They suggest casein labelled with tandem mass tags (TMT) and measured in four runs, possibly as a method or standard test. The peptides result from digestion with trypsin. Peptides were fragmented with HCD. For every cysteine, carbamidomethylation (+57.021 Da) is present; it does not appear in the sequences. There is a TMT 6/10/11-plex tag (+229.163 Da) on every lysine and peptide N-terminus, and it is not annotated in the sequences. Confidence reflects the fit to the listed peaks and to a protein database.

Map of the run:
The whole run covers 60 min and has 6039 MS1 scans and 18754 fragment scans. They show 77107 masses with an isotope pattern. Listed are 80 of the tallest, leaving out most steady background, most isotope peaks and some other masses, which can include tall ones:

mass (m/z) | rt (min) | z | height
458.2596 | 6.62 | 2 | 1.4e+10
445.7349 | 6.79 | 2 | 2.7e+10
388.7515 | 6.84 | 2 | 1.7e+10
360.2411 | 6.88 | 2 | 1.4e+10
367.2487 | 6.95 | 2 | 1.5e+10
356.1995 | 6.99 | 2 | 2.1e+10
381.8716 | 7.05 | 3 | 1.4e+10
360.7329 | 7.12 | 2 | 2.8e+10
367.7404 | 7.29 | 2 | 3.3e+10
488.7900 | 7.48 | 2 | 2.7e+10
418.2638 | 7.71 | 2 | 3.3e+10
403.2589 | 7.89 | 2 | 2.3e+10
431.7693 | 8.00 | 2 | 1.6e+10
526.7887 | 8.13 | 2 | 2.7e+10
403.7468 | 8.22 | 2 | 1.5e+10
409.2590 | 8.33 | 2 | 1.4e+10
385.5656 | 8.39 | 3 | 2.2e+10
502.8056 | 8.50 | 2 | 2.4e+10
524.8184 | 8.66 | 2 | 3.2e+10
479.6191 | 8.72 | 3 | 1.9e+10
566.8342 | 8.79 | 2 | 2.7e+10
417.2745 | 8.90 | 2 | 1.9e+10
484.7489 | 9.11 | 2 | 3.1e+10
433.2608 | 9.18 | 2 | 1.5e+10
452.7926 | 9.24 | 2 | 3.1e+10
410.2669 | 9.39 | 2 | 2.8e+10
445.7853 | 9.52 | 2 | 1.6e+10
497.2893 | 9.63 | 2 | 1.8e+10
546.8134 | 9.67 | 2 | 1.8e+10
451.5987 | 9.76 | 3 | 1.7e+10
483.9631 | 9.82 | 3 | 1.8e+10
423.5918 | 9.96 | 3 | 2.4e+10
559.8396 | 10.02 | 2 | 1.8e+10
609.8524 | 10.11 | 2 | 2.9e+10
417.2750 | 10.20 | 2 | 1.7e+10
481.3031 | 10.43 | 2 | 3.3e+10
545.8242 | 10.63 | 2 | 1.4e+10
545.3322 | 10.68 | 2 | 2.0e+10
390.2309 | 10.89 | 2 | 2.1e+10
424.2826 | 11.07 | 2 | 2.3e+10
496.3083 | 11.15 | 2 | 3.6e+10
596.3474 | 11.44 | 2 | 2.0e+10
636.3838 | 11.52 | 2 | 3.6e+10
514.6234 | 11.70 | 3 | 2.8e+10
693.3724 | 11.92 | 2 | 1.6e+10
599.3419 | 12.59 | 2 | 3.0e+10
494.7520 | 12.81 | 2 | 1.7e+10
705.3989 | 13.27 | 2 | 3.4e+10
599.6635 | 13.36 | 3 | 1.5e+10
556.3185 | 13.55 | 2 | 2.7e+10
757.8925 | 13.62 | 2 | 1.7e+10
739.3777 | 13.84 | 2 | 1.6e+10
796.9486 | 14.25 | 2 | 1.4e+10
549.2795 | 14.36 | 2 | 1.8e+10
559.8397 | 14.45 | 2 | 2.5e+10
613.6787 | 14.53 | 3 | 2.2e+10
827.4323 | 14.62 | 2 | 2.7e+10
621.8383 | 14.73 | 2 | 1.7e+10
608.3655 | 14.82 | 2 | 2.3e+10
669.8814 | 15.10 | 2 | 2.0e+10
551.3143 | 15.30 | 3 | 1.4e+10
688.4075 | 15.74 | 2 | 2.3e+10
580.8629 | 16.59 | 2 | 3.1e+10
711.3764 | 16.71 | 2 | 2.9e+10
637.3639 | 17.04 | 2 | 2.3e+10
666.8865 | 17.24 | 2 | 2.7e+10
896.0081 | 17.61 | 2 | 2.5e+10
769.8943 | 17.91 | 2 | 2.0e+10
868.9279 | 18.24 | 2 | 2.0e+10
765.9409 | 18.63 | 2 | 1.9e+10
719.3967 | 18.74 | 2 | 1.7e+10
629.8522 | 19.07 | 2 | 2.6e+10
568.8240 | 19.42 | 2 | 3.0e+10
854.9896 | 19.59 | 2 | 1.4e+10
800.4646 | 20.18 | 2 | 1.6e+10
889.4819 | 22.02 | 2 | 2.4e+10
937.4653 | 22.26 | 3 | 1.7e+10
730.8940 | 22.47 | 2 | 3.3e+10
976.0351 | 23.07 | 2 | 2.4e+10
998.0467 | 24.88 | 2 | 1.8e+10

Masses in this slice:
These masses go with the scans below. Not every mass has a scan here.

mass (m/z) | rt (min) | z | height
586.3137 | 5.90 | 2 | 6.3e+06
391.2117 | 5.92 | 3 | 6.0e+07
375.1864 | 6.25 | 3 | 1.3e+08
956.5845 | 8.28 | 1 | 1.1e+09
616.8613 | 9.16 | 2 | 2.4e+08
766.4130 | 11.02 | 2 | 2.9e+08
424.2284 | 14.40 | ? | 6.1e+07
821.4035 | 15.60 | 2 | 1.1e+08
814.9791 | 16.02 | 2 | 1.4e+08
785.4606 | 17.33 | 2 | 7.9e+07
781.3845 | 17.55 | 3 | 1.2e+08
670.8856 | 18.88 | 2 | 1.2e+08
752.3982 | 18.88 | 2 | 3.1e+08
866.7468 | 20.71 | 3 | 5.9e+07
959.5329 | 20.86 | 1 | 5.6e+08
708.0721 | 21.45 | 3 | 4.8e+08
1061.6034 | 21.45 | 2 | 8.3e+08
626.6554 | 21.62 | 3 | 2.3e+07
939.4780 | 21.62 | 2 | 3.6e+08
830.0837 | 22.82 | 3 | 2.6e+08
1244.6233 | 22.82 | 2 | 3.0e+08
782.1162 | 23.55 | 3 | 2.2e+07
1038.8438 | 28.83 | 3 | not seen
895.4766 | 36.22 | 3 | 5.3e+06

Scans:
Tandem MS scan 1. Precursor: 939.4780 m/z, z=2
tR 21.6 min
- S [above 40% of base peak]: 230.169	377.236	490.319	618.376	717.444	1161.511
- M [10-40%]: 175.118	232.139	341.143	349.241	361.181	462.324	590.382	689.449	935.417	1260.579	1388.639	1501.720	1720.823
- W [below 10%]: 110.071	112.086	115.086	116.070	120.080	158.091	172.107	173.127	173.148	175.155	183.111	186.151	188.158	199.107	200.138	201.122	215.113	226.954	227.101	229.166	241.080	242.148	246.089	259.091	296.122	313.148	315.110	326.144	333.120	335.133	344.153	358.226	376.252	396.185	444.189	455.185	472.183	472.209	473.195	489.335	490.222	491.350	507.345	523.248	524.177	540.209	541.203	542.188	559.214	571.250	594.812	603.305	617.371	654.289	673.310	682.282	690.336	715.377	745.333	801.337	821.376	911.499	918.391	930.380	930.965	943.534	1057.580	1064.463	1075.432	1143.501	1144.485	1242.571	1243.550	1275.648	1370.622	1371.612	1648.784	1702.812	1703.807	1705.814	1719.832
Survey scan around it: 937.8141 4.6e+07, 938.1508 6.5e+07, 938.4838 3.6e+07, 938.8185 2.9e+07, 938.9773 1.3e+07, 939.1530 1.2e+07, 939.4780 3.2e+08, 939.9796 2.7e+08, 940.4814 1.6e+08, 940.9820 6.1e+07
Candidate peptides:
1) FIQVPENMSIEEGR 99%
Explained peaks:
m/z 112.09: immonium R-NH3
m/z 120.08: immonium F
m/z 158.09: y1-NH3+
m/z 173.13: internal-SI-CO
m/z 175.12: y1+
m/z 183.11: internal-SI-H2O
m/z 199.11: internal-PE-CO
m/z 201.12: internal-SI
m/z 215.11: y2-NH3+
m/z 227.10: internal-PE
m/z 230.17: whole tag
m/z 232.14: y2+
m/z 241.08: internal-EE-H2O
m/z 242.15: internal-IQ
m/z 246.09: internal-NM
m/z 259.09: internal-EE
m/z 315.11: internal-NMS-H2O
m/z 333.12: internal-NMS
m/z 341.14: internal-PEN
m/z 344.15: y3-NH3+
m/z 349.24: a1+
m/z 361.18: y3+
m/z 377.24: b1+
m/z 462.32: a2+
m/z 472.18: internal-PENM
m/z 472.21: y4-H2O+
m/z 473.20: y4-NH3+
m/z 490.22: y4+
m/z 490.32: b2+
m/z 559.21: internal-PENMS
m/z 590.38: a3+
m/z 603.31: y5+
m/z 618.38: b3+
m/z 673.31: y6-NH3+
m/z 689.45: a4+
m/z 690.34: y6+
m/z 717.44: b4+
m/z 821.38: y7+
m/z 918.39: y8-NH3+
m/z 930.97: precursor-NH3++
m/z 935.42: y8+
m/z 943.53: b6+
m/z 1057.58: b7+
m/z 1064.46: y9+
m/z 1143.50: y10-H2O+
m/z 1144.49: y10-NH3+
m/z 1161.51: y10+
m/z 1242.57: y11-H2O+
m/z 1243.55: y11-NH3+
m/z 1260.58: y11+
m/z 1275.65: b9+
m/z 1370.62: y12-H2O+
m/z 1371.61: y12-NH3+
m/z 1388.64: y12+
m/z 1501.72: y13+

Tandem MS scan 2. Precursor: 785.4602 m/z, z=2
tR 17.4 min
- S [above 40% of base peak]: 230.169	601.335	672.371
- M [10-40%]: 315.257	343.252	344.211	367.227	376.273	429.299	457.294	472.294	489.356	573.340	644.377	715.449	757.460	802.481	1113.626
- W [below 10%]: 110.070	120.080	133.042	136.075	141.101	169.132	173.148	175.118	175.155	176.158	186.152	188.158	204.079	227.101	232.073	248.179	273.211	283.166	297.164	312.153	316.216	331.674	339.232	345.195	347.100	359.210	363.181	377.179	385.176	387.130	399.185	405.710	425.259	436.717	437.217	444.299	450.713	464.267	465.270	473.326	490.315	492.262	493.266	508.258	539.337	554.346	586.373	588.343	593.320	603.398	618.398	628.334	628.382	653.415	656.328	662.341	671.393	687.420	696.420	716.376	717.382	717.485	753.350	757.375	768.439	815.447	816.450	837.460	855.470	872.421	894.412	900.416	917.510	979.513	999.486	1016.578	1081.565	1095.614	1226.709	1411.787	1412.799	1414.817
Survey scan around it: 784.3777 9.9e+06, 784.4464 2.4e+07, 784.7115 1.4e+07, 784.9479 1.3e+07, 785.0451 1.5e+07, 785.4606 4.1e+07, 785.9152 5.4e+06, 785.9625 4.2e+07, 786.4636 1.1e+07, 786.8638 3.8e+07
Candidate peptides:
1) NIPVDSPELK 99%
Explained peaks:
m/z 230.17: whole tag
m/z 312.15: internal-PVD
m/z 316.22: a1+
m/z 344.21: b1+
m/z 376.27: y1+
m/z 399.19: internal-PVDS
m/z 429.30: a2+
m/z 457.29: b2+
m/z 489.36: y2+
m/z 554.35: b3+
m/z 618.40: y3+
m/z 653.42: b4+
m/z 715.45: y4+
m/z 768.44: b5+
m/z 802.48: y5+
m/z 837.46: b6-H2O+
m/z 855.47: b6+
m/z 917.51: y6+
m/z 1016.58: y7+
m/z 1081.57: b8+
m/z 1095.61: y8-H2O+
m/z 1113.63: y8+
m/z 1226.71: y9+

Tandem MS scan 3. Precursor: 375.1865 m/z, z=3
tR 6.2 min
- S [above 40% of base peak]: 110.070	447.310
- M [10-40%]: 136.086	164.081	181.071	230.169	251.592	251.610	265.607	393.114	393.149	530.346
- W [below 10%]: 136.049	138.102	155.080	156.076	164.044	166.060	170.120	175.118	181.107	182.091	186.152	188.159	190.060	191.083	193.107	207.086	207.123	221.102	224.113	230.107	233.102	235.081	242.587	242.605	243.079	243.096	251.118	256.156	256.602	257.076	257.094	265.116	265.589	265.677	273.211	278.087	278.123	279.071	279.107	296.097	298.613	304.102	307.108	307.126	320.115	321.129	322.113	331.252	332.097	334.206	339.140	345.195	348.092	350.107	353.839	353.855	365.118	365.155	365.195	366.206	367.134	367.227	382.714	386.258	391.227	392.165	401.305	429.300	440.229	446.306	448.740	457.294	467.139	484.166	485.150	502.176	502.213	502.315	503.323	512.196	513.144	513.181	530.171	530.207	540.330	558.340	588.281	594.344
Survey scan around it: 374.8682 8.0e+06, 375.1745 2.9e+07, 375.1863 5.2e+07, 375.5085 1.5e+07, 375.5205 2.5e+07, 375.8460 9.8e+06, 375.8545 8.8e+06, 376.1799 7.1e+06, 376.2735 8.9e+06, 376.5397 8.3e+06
Candidate peptides: no peptide assigned

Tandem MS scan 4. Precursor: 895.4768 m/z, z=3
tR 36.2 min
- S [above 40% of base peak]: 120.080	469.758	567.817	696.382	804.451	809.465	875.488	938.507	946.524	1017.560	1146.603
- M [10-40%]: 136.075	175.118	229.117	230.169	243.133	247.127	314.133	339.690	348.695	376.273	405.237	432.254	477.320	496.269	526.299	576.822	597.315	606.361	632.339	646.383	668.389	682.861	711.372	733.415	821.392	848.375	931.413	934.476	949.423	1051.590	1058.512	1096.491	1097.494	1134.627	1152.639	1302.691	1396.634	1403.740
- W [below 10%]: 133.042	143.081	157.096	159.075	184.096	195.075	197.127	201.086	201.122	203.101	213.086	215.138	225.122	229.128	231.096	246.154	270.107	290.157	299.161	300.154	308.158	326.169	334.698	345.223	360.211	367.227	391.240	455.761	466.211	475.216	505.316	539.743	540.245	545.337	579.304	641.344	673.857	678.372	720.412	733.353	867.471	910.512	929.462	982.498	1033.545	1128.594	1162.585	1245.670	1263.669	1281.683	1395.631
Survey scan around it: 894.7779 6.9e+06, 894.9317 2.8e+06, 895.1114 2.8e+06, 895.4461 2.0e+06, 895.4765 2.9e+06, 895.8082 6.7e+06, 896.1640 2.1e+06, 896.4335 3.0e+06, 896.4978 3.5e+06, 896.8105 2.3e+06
Candidate peptides:
1) HETVLELTETGVEAAAASTISVAR 99%
Explained peaks:
m/z 143.08: internal-AA
m/z 157.10: internal-GV
m/z 159.08: internal-TG
m/z 175.12: y1+
m/z 197.13: internal-LT-H2O
m/z 201.09: internal-EA
m/z 201.12: internal-TV
m/z 203.10: internal-ET-CO
m/z 213.09: internal-ET-H2O
m/z 215.14: internal-LT
m/z 225.12: internal-LE-H2O
m/z 229.12: internal-VE
m/z 229.13: y2-NH3+
m/z 230.17: whole tag
m/z 231.10: internal-ET
m/z 243.13: internal-LE
m/z 246.15: y2+
m/z 290.16: b3-H2O++
m/z 299.16: b3++
m/z 300.15: internal-VEA
m/z 339.69: b4-H2O++
m/z 345.22: y3+
m/z 348.70: b4++
m/z 367.23: b1+
m/z 405.24: b5++
m/z 432.25: y4+
m/z 469.76: b6++
m/z 496.27: b2+
m/z 526.30: b7++
m/z 545.34: y5+
m/z 567.82: b8-H2O++
m/z 576.82: b8++
m/z 579.30: b3-H2O+
m/z 597.32: b3+
m/z 632.34: b9-H2O++
m/z 641.34: b9++
m/z 646.38: y6+
m/z 668.39: a4+
m/z 678.37: b4-H2O+
m/z 682.86: b10-H2O++
m/z 696.38: b4+
m/z 711.37: b11-H2O++
m/z 733.42: y7+
m/z 804.45: y8+
m/z 809.47: b5+
m/z 875.49: y9+
m/z 910.51: a6+
m/z 938.51: b6+
m/z 946.52: y10+
m/z 1017.56: y11+
m/z 1051.59: b7+
m/z 1128.59: y12-H2O+
m/z 1134.63: b8-H2O+
m/z 1146.60: y12+
m/z 1152.64: b8+
m/z 1245.67: y13+
m/z 1263.67: b9-H2O+
m/z 1281.68: b9+
m/z 1302.69: y14+
m/z 1403.74: y15+

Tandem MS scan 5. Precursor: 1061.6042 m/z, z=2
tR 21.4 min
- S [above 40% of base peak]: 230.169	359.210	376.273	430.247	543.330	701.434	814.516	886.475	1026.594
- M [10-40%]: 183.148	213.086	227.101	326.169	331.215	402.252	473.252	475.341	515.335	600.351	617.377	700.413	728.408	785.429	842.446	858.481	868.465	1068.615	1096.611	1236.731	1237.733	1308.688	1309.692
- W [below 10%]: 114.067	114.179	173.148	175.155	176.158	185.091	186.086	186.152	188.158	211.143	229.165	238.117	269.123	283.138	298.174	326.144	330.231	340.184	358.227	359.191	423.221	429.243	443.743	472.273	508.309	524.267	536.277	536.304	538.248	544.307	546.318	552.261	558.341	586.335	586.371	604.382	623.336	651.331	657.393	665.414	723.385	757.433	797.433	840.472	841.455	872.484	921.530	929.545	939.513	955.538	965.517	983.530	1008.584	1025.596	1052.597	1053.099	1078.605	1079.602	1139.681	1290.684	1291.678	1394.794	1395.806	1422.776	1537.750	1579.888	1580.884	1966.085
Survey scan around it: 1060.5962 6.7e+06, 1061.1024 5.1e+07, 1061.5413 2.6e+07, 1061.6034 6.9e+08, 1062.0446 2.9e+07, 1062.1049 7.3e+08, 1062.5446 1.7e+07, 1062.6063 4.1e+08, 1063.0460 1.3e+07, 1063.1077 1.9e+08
Candidate peptides:
1) EAIGQGTPIPDLPEVK 99%
Explained peaks:
m/z 183.15: internal-PI-CO
m/z 185.09: internal-PD-CO
m/z 186.09: internal-GQ
m/z 211.14: internal-PI
m/z 213.09: internal-PD
m/z 227.10: internal-PE
m/z 230.17: whole tag
m/z 326.17: internal-IPD
m/z 331.22: a1+
m/z 340.18: internal-LPE
m/z 359.21: b1+
m/z 376.27: y1+
m/z 402.25: a2+
m/z 423.22: internal-PIPD
m/z 430.25: b2+
m/z 475.34: y2+
m/z 515.34: a3+
m/z 536.30: internal-PIPDL
m/z 543.33: b3+
m/z 552.26: internal-PDLPE
m/z 586.37: y3-H2O+
m/z 600.35: b4+
m/z 604.38: y3+
m/z 651.33: internal-PDLPEV
m/z 700.41: a5+
m/z 701.43: y4+
m/z 728.41: b5+
m/z 757.43: a6+
m/z 785.43: b6+
m/z 814.52: y5+
m/z 858.48: a7+
m/z 868.47: b7-H2O+
m/z 886.48: b7+
m/z 929.55: y6+
m/z 955.54: a8+
m/z 965.52: b8-H2O+
m/z 983.53: b8+
m/z 1008.58: y7-H2O+
m/z 1026.59: y7+
m/z 1052.60: precursor-H2O++
m/z 1053.10: precursor-NH3++
m/z 1068.62: a9+
m/z 1078.61: b9-H2O+
m/z 1096.61: b9+
m/z 1139.68: y8+
m/z 1236.73: y9+
m/z 1237.73: y9+ 13C
m/z 1290.68: b11-H2O+
m/z 1308.69: b11+
m/z 1309.69: b11+ 13C
m/z 1394.79: y11+
m/z 1395.81: y11+ 13C
m/z 1579.89: y13+
m/z 1580.88: y13+ 13C

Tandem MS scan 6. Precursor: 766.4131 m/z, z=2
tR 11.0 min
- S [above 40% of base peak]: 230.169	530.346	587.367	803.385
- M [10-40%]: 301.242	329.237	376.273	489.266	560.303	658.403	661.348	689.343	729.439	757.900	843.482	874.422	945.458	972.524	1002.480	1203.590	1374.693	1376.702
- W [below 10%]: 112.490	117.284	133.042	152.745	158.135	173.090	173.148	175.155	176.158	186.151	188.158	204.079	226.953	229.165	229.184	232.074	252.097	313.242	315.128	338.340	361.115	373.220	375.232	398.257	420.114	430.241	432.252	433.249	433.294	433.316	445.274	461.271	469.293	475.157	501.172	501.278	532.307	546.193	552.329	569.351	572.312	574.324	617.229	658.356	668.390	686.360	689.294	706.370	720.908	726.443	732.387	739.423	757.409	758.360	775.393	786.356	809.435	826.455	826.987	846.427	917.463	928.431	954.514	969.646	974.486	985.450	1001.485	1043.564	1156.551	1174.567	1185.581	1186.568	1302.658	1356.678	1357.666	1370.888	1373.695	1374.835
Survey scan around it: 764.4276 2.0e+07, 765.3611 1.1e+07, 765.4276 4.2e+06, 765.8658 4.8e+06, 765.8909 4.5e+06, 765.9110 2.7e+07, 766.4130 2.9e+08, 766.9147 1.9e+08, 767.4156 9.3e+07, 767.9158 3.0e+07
Candidate peptides:
1) VCAENAAGPGK 99%
Explained peaks:
m/z 133.04: immonium C(cam)
m/z 204.08: internal-CA-CO
m/z 230.17: whole tag
m/z 232.07: internal-CA
m/z 301.24: a1+
m/z 315.13: internal-AEN
m/z 329.24: b1+
m/z 361.12: internal-CAE
m/z 376.27: y1+
m/z 433.29: y2+
m/z 461.27: a2+
m/z 475.16: internal-CAEN
m/z 489.27: b2+
m/z 530.35: y3+
m/z 532.31: a3+
m/z 560.30: b3+
m/z 587.37: y4+
m/z 658.40: y5+
m/z 661.35: a4+
m/z 689.34: b4+
m/z 729.44: y6+
m/z 757.41: precursor-H2O++
m/z 757.90: precursor-NH3++
m/z 775.39: a5+
m/z 786.36: b5-NH3+
m/z 803.39: b5+
m/z 826.46: y7-NH3+
m/z 843.48: y7+
m/z 846.43: a6+
m/z 874.42: b6+
m/z 917.46: a7+
m/z 928.43: b7-NH3+
m/z 945.46: b7+
m/z 954.51: y8-H2O+
m/z 972.52: y8+
m/z 974.49: a8+
m/z 985.45: b8-NH3+
m/z 1002.48: b8+
m/z 1043.56: y9+
m/z 1156.55: b10+
m/z 1185.58: y10-H2O+
m/z 1186.57: y10-NH3+
m/z 1203.59: y10+

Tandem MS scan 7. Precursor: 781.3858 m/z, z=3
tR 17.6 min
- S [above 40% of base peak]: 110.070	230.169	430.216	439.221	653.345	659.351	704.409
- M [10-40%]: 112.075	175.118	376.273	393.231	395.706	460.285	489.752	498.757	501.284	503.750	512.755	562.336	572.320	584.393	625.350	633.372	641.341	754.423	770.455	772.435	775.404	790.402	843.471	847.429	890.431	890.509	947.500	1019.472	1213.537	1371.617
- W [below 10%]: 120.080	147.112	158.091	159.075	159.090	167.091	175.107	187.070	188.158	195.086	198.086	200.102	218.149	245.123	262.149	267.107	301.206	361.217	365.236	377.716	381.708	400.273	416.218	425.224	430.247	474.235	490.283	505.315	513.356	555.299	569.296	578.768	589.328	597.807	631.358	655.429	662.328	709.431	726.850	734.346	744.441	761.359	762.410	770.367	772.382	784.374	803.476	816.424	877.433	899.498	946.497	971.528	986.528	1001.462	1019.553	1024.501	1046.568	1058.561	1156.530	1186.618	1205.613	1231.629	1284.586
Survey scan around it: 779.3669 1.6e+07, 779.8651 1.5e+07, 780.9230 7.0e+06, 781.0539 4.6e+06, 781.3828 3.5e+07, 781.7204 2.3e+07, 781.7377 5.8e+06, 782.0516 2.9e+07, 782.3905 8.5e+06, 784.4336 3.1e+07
Candidate peptides:
1) AEAASLAQSAGHEDWEVVSR 99%
Explained peaks:
m/z 110.07: immonium H
m/z 158.09: y1-NH3+
m/z 159.08: internal-AS
m/z 159.09: immonium W
m/z 167.09: internal-GH-CO
m/z 175.12: y1+
m/z 195.09: internal-GH
m/z 200.10: internal-AQ
m/z 230.17: whole tag
m/z 245.12: y2-NH3+
m/z 262.15: y2+
m/z 267.11: internal-HE
m/z 301.21: b1+
m/z 361.22: y3+
m/z 430.25: b2+
m/z 460.29: y4+
m/z 501.28: b3+
m/z 572.32: b4+
m/z 578.77: y9++
m/z 589.33: y5+
m/z 631.36: a5+
m/z 641.34: b5-H2O+
m/z 659.35: b5+
m/z 744.44: a6+
m/z 754.42: b6-H2O+
m/z 772.44: b6+
m/z 775.40: y6+
m/z 784.37: b14++
m/z 843.47: b7+
m/z 890.43: y7+
m/z 971.53: b8+
m/z 1001.46: y8-H2O+
m/z 1019.47: y8+
m/z 1058.56: b9+
m/z 1156.53: y9+
m/z 1186.62: b11+
m/z 1284.59: y11+
m/z 1371.62: y12+

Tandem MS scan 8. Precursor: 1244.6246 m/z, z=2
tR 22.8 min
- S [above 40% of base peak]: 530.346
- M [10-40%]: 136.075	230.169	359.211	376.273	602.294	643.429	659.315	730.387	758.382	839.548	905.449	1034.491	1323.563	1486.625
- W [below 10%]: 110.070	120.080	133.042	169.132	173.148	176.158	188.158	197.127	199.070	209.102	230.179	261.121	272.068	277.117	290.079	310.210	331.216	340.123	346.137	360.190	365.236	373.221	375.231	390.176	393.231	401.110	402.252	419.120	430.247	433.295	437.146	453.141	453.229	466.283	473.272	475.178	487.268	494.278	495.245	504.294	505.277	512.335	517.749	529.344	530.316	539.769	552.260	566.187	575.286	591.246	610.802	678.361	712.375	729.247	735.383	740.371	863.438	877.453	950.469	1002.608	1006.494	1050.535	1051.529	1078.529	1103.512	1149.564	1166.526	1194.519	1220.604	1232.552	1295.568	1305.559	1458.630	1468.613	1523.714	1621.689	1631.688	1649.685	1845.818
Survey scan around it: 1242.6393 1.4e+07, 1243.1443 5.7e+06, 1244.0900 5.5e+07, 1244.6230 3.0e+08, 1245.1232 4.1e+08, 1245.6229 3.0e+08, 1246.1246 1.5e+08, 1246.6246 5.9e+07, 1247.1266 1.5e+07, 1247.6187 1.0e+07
Candidate peptides:
1) EAGDGVFECEYYPVIPGK 99%
Explained peaks:
m/z 120.08: immonium F
m/z 133.04: immonium C(cam)
m/z 136.08: immonium Y
m/z 169.13: internal-PV-CO
m/z 197.13: internal-PV
m/z 230.17: whole tag
m/z 261.12: internal-YP
m/z 272.07: internal-EC-H2O
m/z 277.12: internal-FE
m/z 290.08: internal-EC
m/z 310.21: internal-PVI
m/z 331.22: a1+
m/z 359.21: b1+
m/z 360.19: internal-YPV
m/z 376.27: y1+
m/z 401.11: internal-ECE-H2O
m/z 402.25: a2+
m/z 419.12: internal-ECE
m/z 430.25: b2+
m/z 433.30: y2+
m/z 437.15: internal-FEC
m/z 453.14: internal-CEY
m/z 473.27: internal-YPVI
m/z 487.27: b3+
m/z 512.34: y3-H2O+
m/z 530.35: y3+
m/z 566.19: internal-FECE
m/z 602.29: b4+
m/z 643.43: y4+
m/z 659.32: b5+
m/z 730.39: a6+
m/z 740.37: b6-H2O+
m/z 758.38: b6+
m/z 839.55: y6+
m/z 877.45: a7+
m/z 905.45: b7+
m/z 1002.61: y7+
m/z 1006.49: a8+
m/z 1034.49: b8+
m/z 1166.53: a9+
m/z 1194.52: b9+
m/z 1295.57: a10+
m/z 1305.56: b10-H2O+
m/z 1323.56: b10+
m/z 1458.63: a11+
m/z 1468.61: b11-H2O+
m/z 1486.63: b11+
m/z 1621.69: a12+
m/z 1631.69: b12-H2O+
m/z 1649.69: b12+
m/z 1845.82: b14+
Probably co-isolated: YTPSGQSGAAASESLFISNHAY (2+, m/z 1244.09): y3+ 390.18, b2+ 494.28, y5+ 591.25, b4+ 678.36, b5+ 735.38, b6+ 863.44, b7+ 950.47, b9+ 1078.53, b10+ 1149.56, b11+ 1220.60, b14+ 1523.71

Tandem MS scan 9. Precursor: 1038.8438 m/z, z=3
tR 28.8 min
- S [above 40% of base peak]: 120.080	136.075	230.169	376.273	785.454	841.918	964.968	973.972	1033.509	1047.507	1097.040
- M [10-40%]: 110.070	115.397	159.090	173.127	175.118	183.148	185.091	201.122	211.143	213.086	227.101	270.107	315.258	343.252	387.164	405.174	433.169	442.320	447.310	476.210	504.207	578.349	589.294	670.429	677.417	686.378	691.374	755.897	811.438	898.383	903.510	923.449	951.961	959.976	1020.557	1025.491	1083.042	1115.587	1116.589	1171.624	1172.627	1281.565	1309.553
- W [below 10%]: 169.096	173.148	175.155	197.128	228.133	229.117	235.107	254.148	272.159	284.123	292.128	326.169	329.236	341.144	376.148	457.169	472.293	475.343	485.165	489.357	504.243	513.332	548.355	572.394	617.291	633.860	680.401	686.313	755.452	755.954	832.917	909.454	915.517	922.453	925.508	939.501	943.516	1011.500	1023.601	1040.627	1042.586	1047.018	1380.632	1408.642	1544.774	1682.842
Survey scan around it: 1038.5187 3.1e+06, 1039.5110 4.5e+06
Candidate peptides:
1) LVIDDVRPEDEGDYTFVPDGYALSLS 99%
Explained peaks:
m/z 120.08: immonium F
m/z 136.08: immonium Y
m/z 201.12: y2-H2O+
m/z 230.17: whole tag
m/z 254.15: internal-ALS-H2O
m/z 270.11: internal-PDG
m/z 272.16: internal-ALS
m/z 292.13: internal-GYA
m/z 315.26: a1+
m/z 343.25: b1+
m/z 433.17: internal-PDGY
m/z 442.32: b2+
m/z 504.21: internal-PDGYA
m/z 617.29: internal-PDGYAL
m/z 633.86: b9++
m/z 670.43: b4+
m/z 691.37: b10++
m/z 755.90: b11++
m/z 785.45: b5+
m/z 832.92: b13-H2O++
m/z 841.92: b13++
m/z 922.45: y9+
m/z 923.45: b14++
m/z 964.97: b15-H2O++
m/z 973.97: b15++
m/z 1023.60: b7-NH3+
m/z 1040.63: b7+
m/z 1047.51: b16++
m/z 1097.04: b17++
m/z 1682.84: b13+

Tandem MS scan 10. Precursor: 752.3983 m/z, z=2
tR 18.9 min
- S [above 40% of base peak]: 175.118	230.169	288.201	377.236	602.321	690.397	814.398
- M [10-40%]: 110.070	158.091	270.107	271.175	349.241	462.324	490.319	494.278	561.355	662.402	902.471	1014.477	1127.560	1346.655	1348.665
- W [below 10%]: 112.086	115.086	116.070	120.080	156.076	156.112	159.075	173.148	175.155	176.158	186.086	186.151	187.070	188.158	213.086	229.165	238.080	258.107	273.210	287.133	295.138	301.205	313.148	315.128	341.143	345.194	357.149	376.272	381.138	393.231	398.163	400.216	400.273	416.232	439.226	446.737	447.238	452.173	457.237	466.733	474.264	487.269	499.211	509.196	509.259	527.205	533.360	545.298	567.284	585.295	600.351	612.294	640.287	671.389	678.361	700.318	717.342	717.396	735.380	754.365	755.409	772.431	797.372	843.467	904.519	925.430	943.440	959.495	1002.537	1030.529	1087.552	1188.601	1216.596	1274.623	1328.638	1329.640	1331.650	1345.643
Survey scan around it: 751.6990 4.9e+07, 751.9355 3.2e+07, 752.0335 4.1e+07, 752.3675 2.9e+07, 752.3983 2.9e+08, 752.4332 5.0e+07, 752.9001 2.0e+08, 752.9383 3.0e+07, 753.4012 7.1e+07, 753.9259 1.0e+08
Candidate peptides:
1) FLAEPDGAGELR 99%
Explained peaks:
m/z 112.09: immonium R-NH3
m/z 120.08: immonium F
m/z 158.09: y1-NH3+
m/z 159.08: internal-GE-CO
m/z 175.12: y1+
m/z 186.09: internal-GAG
m/z 187.07: internal-GE
m/z 213.09: internal-PD
m/z 230.17: whole tag
m/z 258.11: internal-AGE
m/z 270.11: internal-PDG
m/z 271.18: y2-NH3+
m/z 288.20: y2+
m/z 315.13: internal-GAGE
m/z 341.14: internal-PDGA
m/z 349.24: a1+
m/z 377.24: b1+
m/z 398.16: internal-PDGAG
m/z 400.22: y3-NH3+
m/z 457.24: y4-NH3+
m/z 462.32: a2+
m/z 474.26: y4+
m/z 490.32: b2+
m/z 527.21: internal-PDGAGE
m/z 533.36: a3+
m/z 545.30: y5+
m/z 561.36: b3+
m/z 585.30: y6-NH3+
m/z 602.32: y6+
m/z 662.40: a4+
m/z 690.40: b4+
m/z 700.32: y7-NH3+
m/z 717.34: y7+
m/z 797.37: y8-NH3+
m/z 814.40: y8+
m/z 902.47: b6+
m/z 925.43: y9-H2O+
m/z 943.44: y9+
m/z 959.50: b7+
m/z 1002.54: a8+
m/z 1014.48: y10+
m/z 1030.53: b8+
m/z 1087.55: b9+
m/z 1127.56: y11+
m/z 1188.60: a10+
m/z 1216.60: b10+

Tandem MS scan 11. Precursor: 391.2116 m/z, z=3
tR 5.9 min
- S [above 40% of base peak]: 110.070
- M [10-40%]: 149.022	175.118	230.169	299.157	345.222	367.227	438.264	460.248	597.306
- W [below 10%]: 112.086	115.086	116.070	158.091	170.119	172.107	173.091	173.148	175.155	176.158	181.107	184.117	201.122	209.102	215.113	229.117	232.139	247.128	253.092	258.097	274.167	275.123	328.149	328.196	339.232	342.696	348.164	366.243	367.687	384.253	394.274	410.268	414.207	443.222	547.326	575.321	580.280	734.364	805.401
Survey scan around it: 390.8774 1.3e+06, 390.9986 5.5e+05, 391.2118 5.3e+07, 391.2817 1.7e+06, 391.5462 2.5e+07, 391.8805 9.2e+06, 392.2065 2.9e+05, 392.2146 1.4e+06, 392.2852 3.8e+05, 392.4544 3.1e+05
Candidate peptides:
1) HAHHDLGR 99%
Explained peaks:
m/z 110.07: immonium H
m/z 112.09: immonium R-NH3
m/z 158.09: y1-NH3+
m/z 175.12: y1+
m/z 181.11: internal-AH-CO
m/z 184.12: b1++
m/z 201.12: internal-DL-CO
m/z 209.10: internal-AH
m/z 215.11: y2-NH3+
m/z 229.12: internal-DL
m/z 230.17: whole tag
m/z 232.14: y2+
m/z 247.13: internal-HH-CO
m/z 253.09: internal-HD
m/z 275.12: internal-HH
m/z 299.16: y5++
m/z 328.20: y3-NH3+
m/z 339.23: a1+
m/z 345.22: y3+
m/z 367.23: b1+
m/z 367.69: y6++
m/z 410.27: a2+
m/z 414.21: b5++
m/z 438.26: b2+
m/z 443.22: y4-NH3+
m/z 460.25: y4+
m/z 547.33: a3+
m/z 575.32: b3+
m/z 580.28: y5-NH3+
m/z 597.31: y5+
m/z 734.36: y6+
m/z 805.40: y7+

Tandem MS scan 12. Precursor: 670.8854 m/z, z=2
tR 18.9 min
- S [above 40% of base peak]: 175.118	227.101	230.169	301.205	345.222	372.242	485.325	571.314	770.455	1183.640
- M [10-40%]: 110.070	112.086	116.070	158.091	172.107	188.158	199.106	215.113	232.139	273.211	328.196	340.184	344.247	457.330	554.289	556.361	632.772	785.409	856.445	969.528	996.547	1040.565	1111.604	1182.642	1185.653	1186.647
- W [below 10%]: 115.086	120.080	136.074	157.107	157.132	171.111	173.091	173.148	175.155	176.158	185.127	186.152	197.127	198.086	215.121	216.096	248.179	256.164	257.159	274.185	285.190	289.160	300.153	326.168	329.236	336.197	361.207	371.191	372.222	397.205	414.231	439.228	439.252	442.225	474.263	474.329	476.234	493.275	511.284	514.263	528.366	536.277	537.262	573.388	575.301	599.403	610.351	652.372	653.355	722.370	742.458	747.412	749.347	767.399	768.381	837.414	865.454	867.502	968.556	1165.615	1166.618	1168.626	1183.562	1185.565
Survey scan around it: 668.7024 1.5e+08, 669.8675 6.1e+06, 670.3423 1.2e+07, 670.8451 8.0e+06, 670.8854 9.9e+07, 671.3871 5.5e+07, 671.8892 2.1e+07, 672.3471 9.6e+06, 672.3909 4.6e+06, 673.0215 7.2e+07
Candidate peptides:
1) AALADVPELGR 99%
Explained peaks:
m/z 112.09: immonium R-NH3
m/z 157.11: y1-H2O+
m/z 157.13: internal-AL-CO
m/z 158.09: y1-NH3+
m/z 171.11: internal-LG
m/z 175.12: y1+
m/z 185.13: internal-AL
m/z 197.13: internal-VP
m/z 199.11: internal-PE-CO
m/z 215.11: y2-NH3+
m/z 227.10: internal-PE
m/z 230.17: whole tag
m/z 232.14: y2+
m/z 256.16: internal-ALA
m/z 273.21: a1+
m/z 300.15: internal-LAD
m/z 301.21: b1+
m/z 326.17: internal-VPE
m/z 328.20: y3-NH3+
m/z 340.18: internal-PEL
m/z 344.25: a2+
m/z 345.22: y3+
m/z 371.19: internal-ALAD
m/z 372.24: b2+
m/z 397.21: internal-PELG
m/z 439.25: internal-VPEL
m/z 457.33: a3+
m/z 474.26: y4+
m/z 485.33: b3+
m/z 528.37: a4+
m/z 554.29: y5-NH3+
m/z 556.36: b4+
m/z 571.31: y5+
m/z 652.37: y6-H2O+
m/z 653.36: y6-NH3+
m/z 742.46: a6+
m/z 767.40: y7-H2O+
m/z 768.38: y7-NH3+
m/z 770.46: b6+
m/z 785.41: y7+
m/z 856.45: y8+
m/z 867.50: b7+
m/z 968.56: a8+
m/z 969.53: y9+
m/z 996.55: b8+
m/z 1040.57: y10+

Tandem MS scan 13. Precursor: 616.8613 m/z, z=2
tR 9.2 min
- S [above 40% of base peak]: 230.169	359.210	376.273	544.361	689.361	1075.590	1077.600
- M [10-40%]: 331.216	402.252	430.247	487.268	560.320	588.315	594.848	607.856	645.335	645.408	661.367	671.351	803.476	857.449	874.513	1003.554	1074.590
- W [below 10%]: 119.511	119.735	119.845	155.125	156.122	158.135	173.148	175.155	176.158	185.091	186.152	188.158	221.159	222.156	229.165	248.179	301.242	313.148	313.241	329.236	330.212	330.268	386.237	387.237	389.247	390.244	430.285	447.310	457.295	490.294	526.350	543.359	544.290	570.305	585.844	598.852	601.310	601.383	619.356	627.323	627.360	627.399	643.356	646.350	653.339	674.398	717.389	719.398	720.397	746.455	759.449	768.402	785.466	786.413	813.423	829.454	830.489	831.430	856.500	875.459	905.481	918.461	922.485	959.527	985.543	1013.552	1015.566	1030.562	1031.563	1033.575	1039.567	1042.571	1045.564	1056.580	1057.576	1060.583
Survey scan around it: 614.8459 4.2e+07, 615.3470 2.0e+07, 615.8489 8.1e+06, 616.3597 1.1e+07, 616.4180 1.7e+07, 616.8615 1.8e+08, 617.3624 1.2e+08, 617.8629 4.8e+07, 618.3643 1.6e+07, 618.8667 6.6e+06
Candidate peptides:
1) EAGTTPAK 99%
Explained peaks:
m/z 230.17: whole tag
m/z 331.22: a1+
m/z 359.21: b1+
m/z 376.27: y1+
m/z 402.25: a2+
m/z 430.25: b2+
m/z 430.29: y2-NH3+
m/z 447.31: y2+
m/z 487.27: b3+
m/z 526.35: y3-H2O+
m/z 544.36: y3+
m/z 560.32: a4+
m/z 570.31: b4-H2O+
m/z 588.32: b4+
m/z 607.86: precursor-H2O++
m/z 627.40: y4-H2O+
m/z 645.41: y4+
m/z 661.37: a5+
m/z 671.35: b5-H2O+
m/z 689.36: b5+
m/z 746.46: y5+
m/z 768.40: b6-H2O+
m/z 785.47: y6-H2O+
m/z 786.41: b6+
m/z 803.48: y6+
m/z 829.45: a7+
m/z 856.50: y7-H2O+
m/z 857.45: b7+
m/z 874.51: y7+

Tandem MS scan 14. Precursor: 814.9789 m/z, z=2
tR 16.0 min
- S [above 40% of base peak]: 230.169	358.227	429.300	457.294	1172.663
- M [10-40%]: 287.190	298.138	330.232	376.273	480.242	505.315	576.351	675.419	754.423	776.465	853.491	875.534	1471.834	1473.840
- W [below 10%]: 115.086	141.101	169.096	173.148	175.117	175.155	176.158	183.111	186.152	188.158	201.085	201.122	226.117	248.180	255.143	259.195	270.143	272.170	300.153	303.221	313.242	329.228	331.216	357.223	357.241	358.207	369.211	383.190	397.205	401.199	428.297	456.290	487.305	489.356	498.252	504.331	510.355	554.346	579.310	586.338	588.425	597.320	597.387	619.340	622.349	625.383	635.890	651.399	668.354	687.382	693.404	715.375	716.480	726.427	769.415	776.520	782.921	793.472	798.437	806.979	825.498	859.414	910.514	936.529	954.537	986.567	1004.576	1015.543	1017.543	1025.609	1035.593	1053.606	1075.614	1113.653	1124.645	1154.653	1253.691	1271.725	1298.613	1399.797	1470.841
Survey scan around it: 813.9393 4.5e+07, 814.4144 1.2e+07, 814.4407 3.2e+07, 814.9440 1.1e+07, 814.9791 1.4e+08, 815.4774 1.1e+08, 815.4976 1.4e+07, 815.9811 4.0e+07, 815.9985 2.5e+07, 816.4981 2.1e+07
Candidate peptides:
1) GAVPAEVTVAEK 99%
Explained peaks:
m/z 141.10: internal-PA-CO
m/z 169.10: internal-PA
m/z 183.11: internal-VT-H2O
m/z 201.09: internal-AE
m/z 201.12: internal-VT
m/z 230.17: whole tag
m/z 259.20: a1+
m/z 287.19: b1+
m/z 298.14: internal-PAE
m/z 300.15: internal-AEV
m/z 330.23: a2+
m/z 358.23: b2+
m/z 376.27: y1+
m/z 397.21: internal-VPAE
m/z 401.20: internal-AEVT
m/z 429.30: a3+
m/z 457.29: b3+
m/z 487.31: y2-H2O+
m/z 498.25: internal-PAEVT
m/z 505.32: y2+
m/z 554.35: b4+
m/z 576.35: y3+
m/z 597.32: internal-PAEVTV
m/z 597.39: a5+
m/z 625.38: b5+
m/z 675.42: y4+
m/z 726.43: a6+
m/z 754.42: b6+
m/z 776.47: y5+
m/z 825.50: a7+
m/z 853.49: b7+
m/z 875.53: y6+
m/z 936.53: b8-H2O+
m/z 954.54: b8+
m/z 986.57: y7-H2O+
m/z 1004.58: y7+
m/z 1025.61: a9+
m/z 1035.59: b9-H2O+
m/z 1053.61: b9+
m/z 1075.61: y8+
m/z 1124.65: b10+
m/z 1154.65: y9-H2O+
m/z 1172.66: y9+
m/z 1253.69: b11+
m/z 1271.73: y10+

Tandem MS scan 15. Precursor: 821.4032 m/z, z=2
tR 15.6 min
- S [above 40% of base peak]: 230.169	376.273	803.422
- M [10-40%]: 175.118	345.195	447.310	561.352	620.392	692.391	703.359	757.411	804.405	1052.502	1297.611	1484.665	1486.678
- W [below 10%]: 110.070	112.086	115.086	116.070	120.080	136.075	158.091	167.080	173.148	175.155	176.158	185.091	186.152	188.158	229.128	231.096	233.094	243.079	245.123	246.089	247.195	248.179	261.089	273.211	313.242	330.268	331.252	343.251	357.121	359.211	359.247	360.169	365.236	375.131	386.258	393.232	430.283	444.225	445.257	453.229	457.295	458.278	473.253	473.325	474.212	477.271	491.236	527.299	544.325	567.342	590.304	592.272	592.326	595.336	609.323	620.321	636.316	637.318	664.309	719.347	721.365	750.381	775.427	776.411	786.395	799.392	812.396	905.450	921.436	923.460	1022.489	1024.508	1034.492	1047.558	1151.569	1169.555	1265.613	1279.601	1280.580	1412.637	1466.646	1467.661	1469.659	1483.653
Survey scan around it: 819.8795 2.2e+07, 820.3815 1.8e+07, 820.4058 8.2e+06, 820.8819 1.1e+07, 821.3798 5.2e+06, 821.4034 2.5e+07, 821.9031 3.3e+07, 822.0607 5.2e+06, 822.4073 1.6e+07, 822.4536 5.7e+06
Candidate peptides:
1) DQFTTTEVNMAR 99%
Explained peaks:
m/z 112.09: immonium R-NH3
m/z 120.08: immonium F
m/z 158.09: y1-NH3+
m/z 175.12: y1+
m/z 229.13: y2-NH3+
m/z 230.17: whole tag
m/z 345.20: b1+
m/z 360.17: y3-NH3+
m/z 445.26: a2+
m/z 473.25: b2+
m/z 474.21: y4-NH3+
m/z 491.24: y4+
m/z 590.30: y5+
m/z 592.33: a3+
m/z 620.32: b3+
m/z 703.36: b4-H2O+
m/z 719.35: y6+
m/z 721.37: b4+
m/z 804.41: b5-H2O+
m/z 812.40: precursor-H2O++
m/z 905.45: b6-H2O+
m/z 921.44: y8+
m/z 923.46: b6+
m/z 1022.49: y9+
m/z 1024.51: a7+
m/z 1034.49: b7-H2O+
m/z 1052.50: b7+
m/z 1151.57: b8+
m/z 1169.56: y10+
m/z 1265.61: b9+
m/z 1279.60: y11-H2O+
m/z 1280.58: y11-NH3+
m/z 1297.61: y11+

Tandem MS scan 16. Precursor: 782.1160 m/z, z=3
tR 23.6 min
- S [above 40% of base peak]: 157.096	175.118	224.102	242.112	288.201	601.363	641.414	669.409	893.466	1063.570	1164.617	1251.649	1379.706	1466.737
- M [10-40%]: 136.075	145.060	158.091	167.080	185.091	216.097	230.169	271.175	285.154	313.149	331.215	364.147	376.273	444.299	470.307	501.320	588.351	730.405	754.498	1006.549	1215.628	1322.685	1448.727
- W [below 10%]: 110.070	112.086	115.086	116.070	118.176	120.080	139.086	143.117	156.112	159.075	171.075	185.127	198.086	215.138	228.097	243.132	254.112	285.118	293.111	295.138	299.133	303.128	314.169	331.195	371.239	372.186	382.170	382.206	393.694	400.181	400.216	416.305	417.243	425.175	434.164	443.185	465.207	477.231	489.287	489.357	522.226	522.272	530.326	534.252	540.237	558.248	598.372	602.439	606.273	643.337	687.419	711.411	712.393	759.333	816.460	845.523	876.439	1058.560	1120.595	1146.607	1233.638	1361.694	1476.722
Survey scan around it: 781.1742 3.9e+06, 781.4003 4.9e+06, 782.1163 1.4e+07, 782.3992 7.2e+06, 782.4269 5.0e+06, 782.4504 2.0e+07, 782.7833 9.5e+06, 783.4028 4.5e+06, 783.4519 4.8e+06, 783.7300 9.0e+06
Candidate peptides:
1) STAVVEQGGIQTVDQLIK 90%
Explained peaks:
m/z 230.17: whole tag
m/z 376.27: y1+
m/z 489.29: b3+
m/z 489.36: y2+
m/z 588.35: b4+
m/z 602.44: y3+
m/z 669.41: b5-H2O+
m/z 687.42: b5+
m/z 816.46: b6+
m/z 845.52: y5+
m/z 1058.56: b9+

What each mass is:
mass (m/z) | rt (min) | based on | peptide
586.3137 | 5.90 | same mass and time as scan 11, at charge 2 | HAHHDLGR
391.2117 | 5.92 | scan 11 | HAHHDLGR
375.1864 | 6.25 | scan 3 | unknown
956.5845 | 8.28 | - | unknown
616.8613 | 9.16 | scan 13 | EAGTTPAK
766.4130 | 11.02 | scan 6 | VCAENAAGPGK
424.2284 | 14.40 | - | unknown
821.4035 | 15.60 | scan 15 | DQFTTTEVNMAR
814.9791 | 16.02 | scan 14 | GAVPAEVTVAEK
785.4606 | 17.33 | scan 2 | NIPVDSPELK
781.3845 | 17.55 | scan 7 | AEAASLAQSAGHEDWEVVSR
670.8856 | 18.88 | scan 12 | AALADVPELGR
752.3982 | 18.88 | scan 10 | FLAEPDGAGELR
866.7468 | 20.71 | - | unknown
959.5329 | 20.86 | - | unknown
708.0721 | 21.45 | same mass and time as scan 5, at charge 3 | EAIGQGTPIPDLPEVK
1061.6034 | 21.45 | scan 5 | EAIGQGTPIPDLPEVK
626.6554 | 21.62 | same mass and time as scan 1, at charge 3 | FIQVPENMSIEEGR
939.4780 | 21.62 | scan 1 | FIQVPENMSIEEGR
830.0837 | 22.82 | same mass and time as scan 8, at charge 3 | EAGDGVFECEYYPVIPGK
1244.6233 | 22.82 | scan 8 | EAGDGVFECEYYPVIPGK
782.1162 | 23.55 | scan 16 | STAVVEQGGIQTVDQLIK
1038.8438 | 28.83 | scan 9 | LVIDDVRPEDEGDYTFVPDGYALSLS
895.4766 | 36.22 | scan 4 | HETVLELTETGVEAAAASTISVAR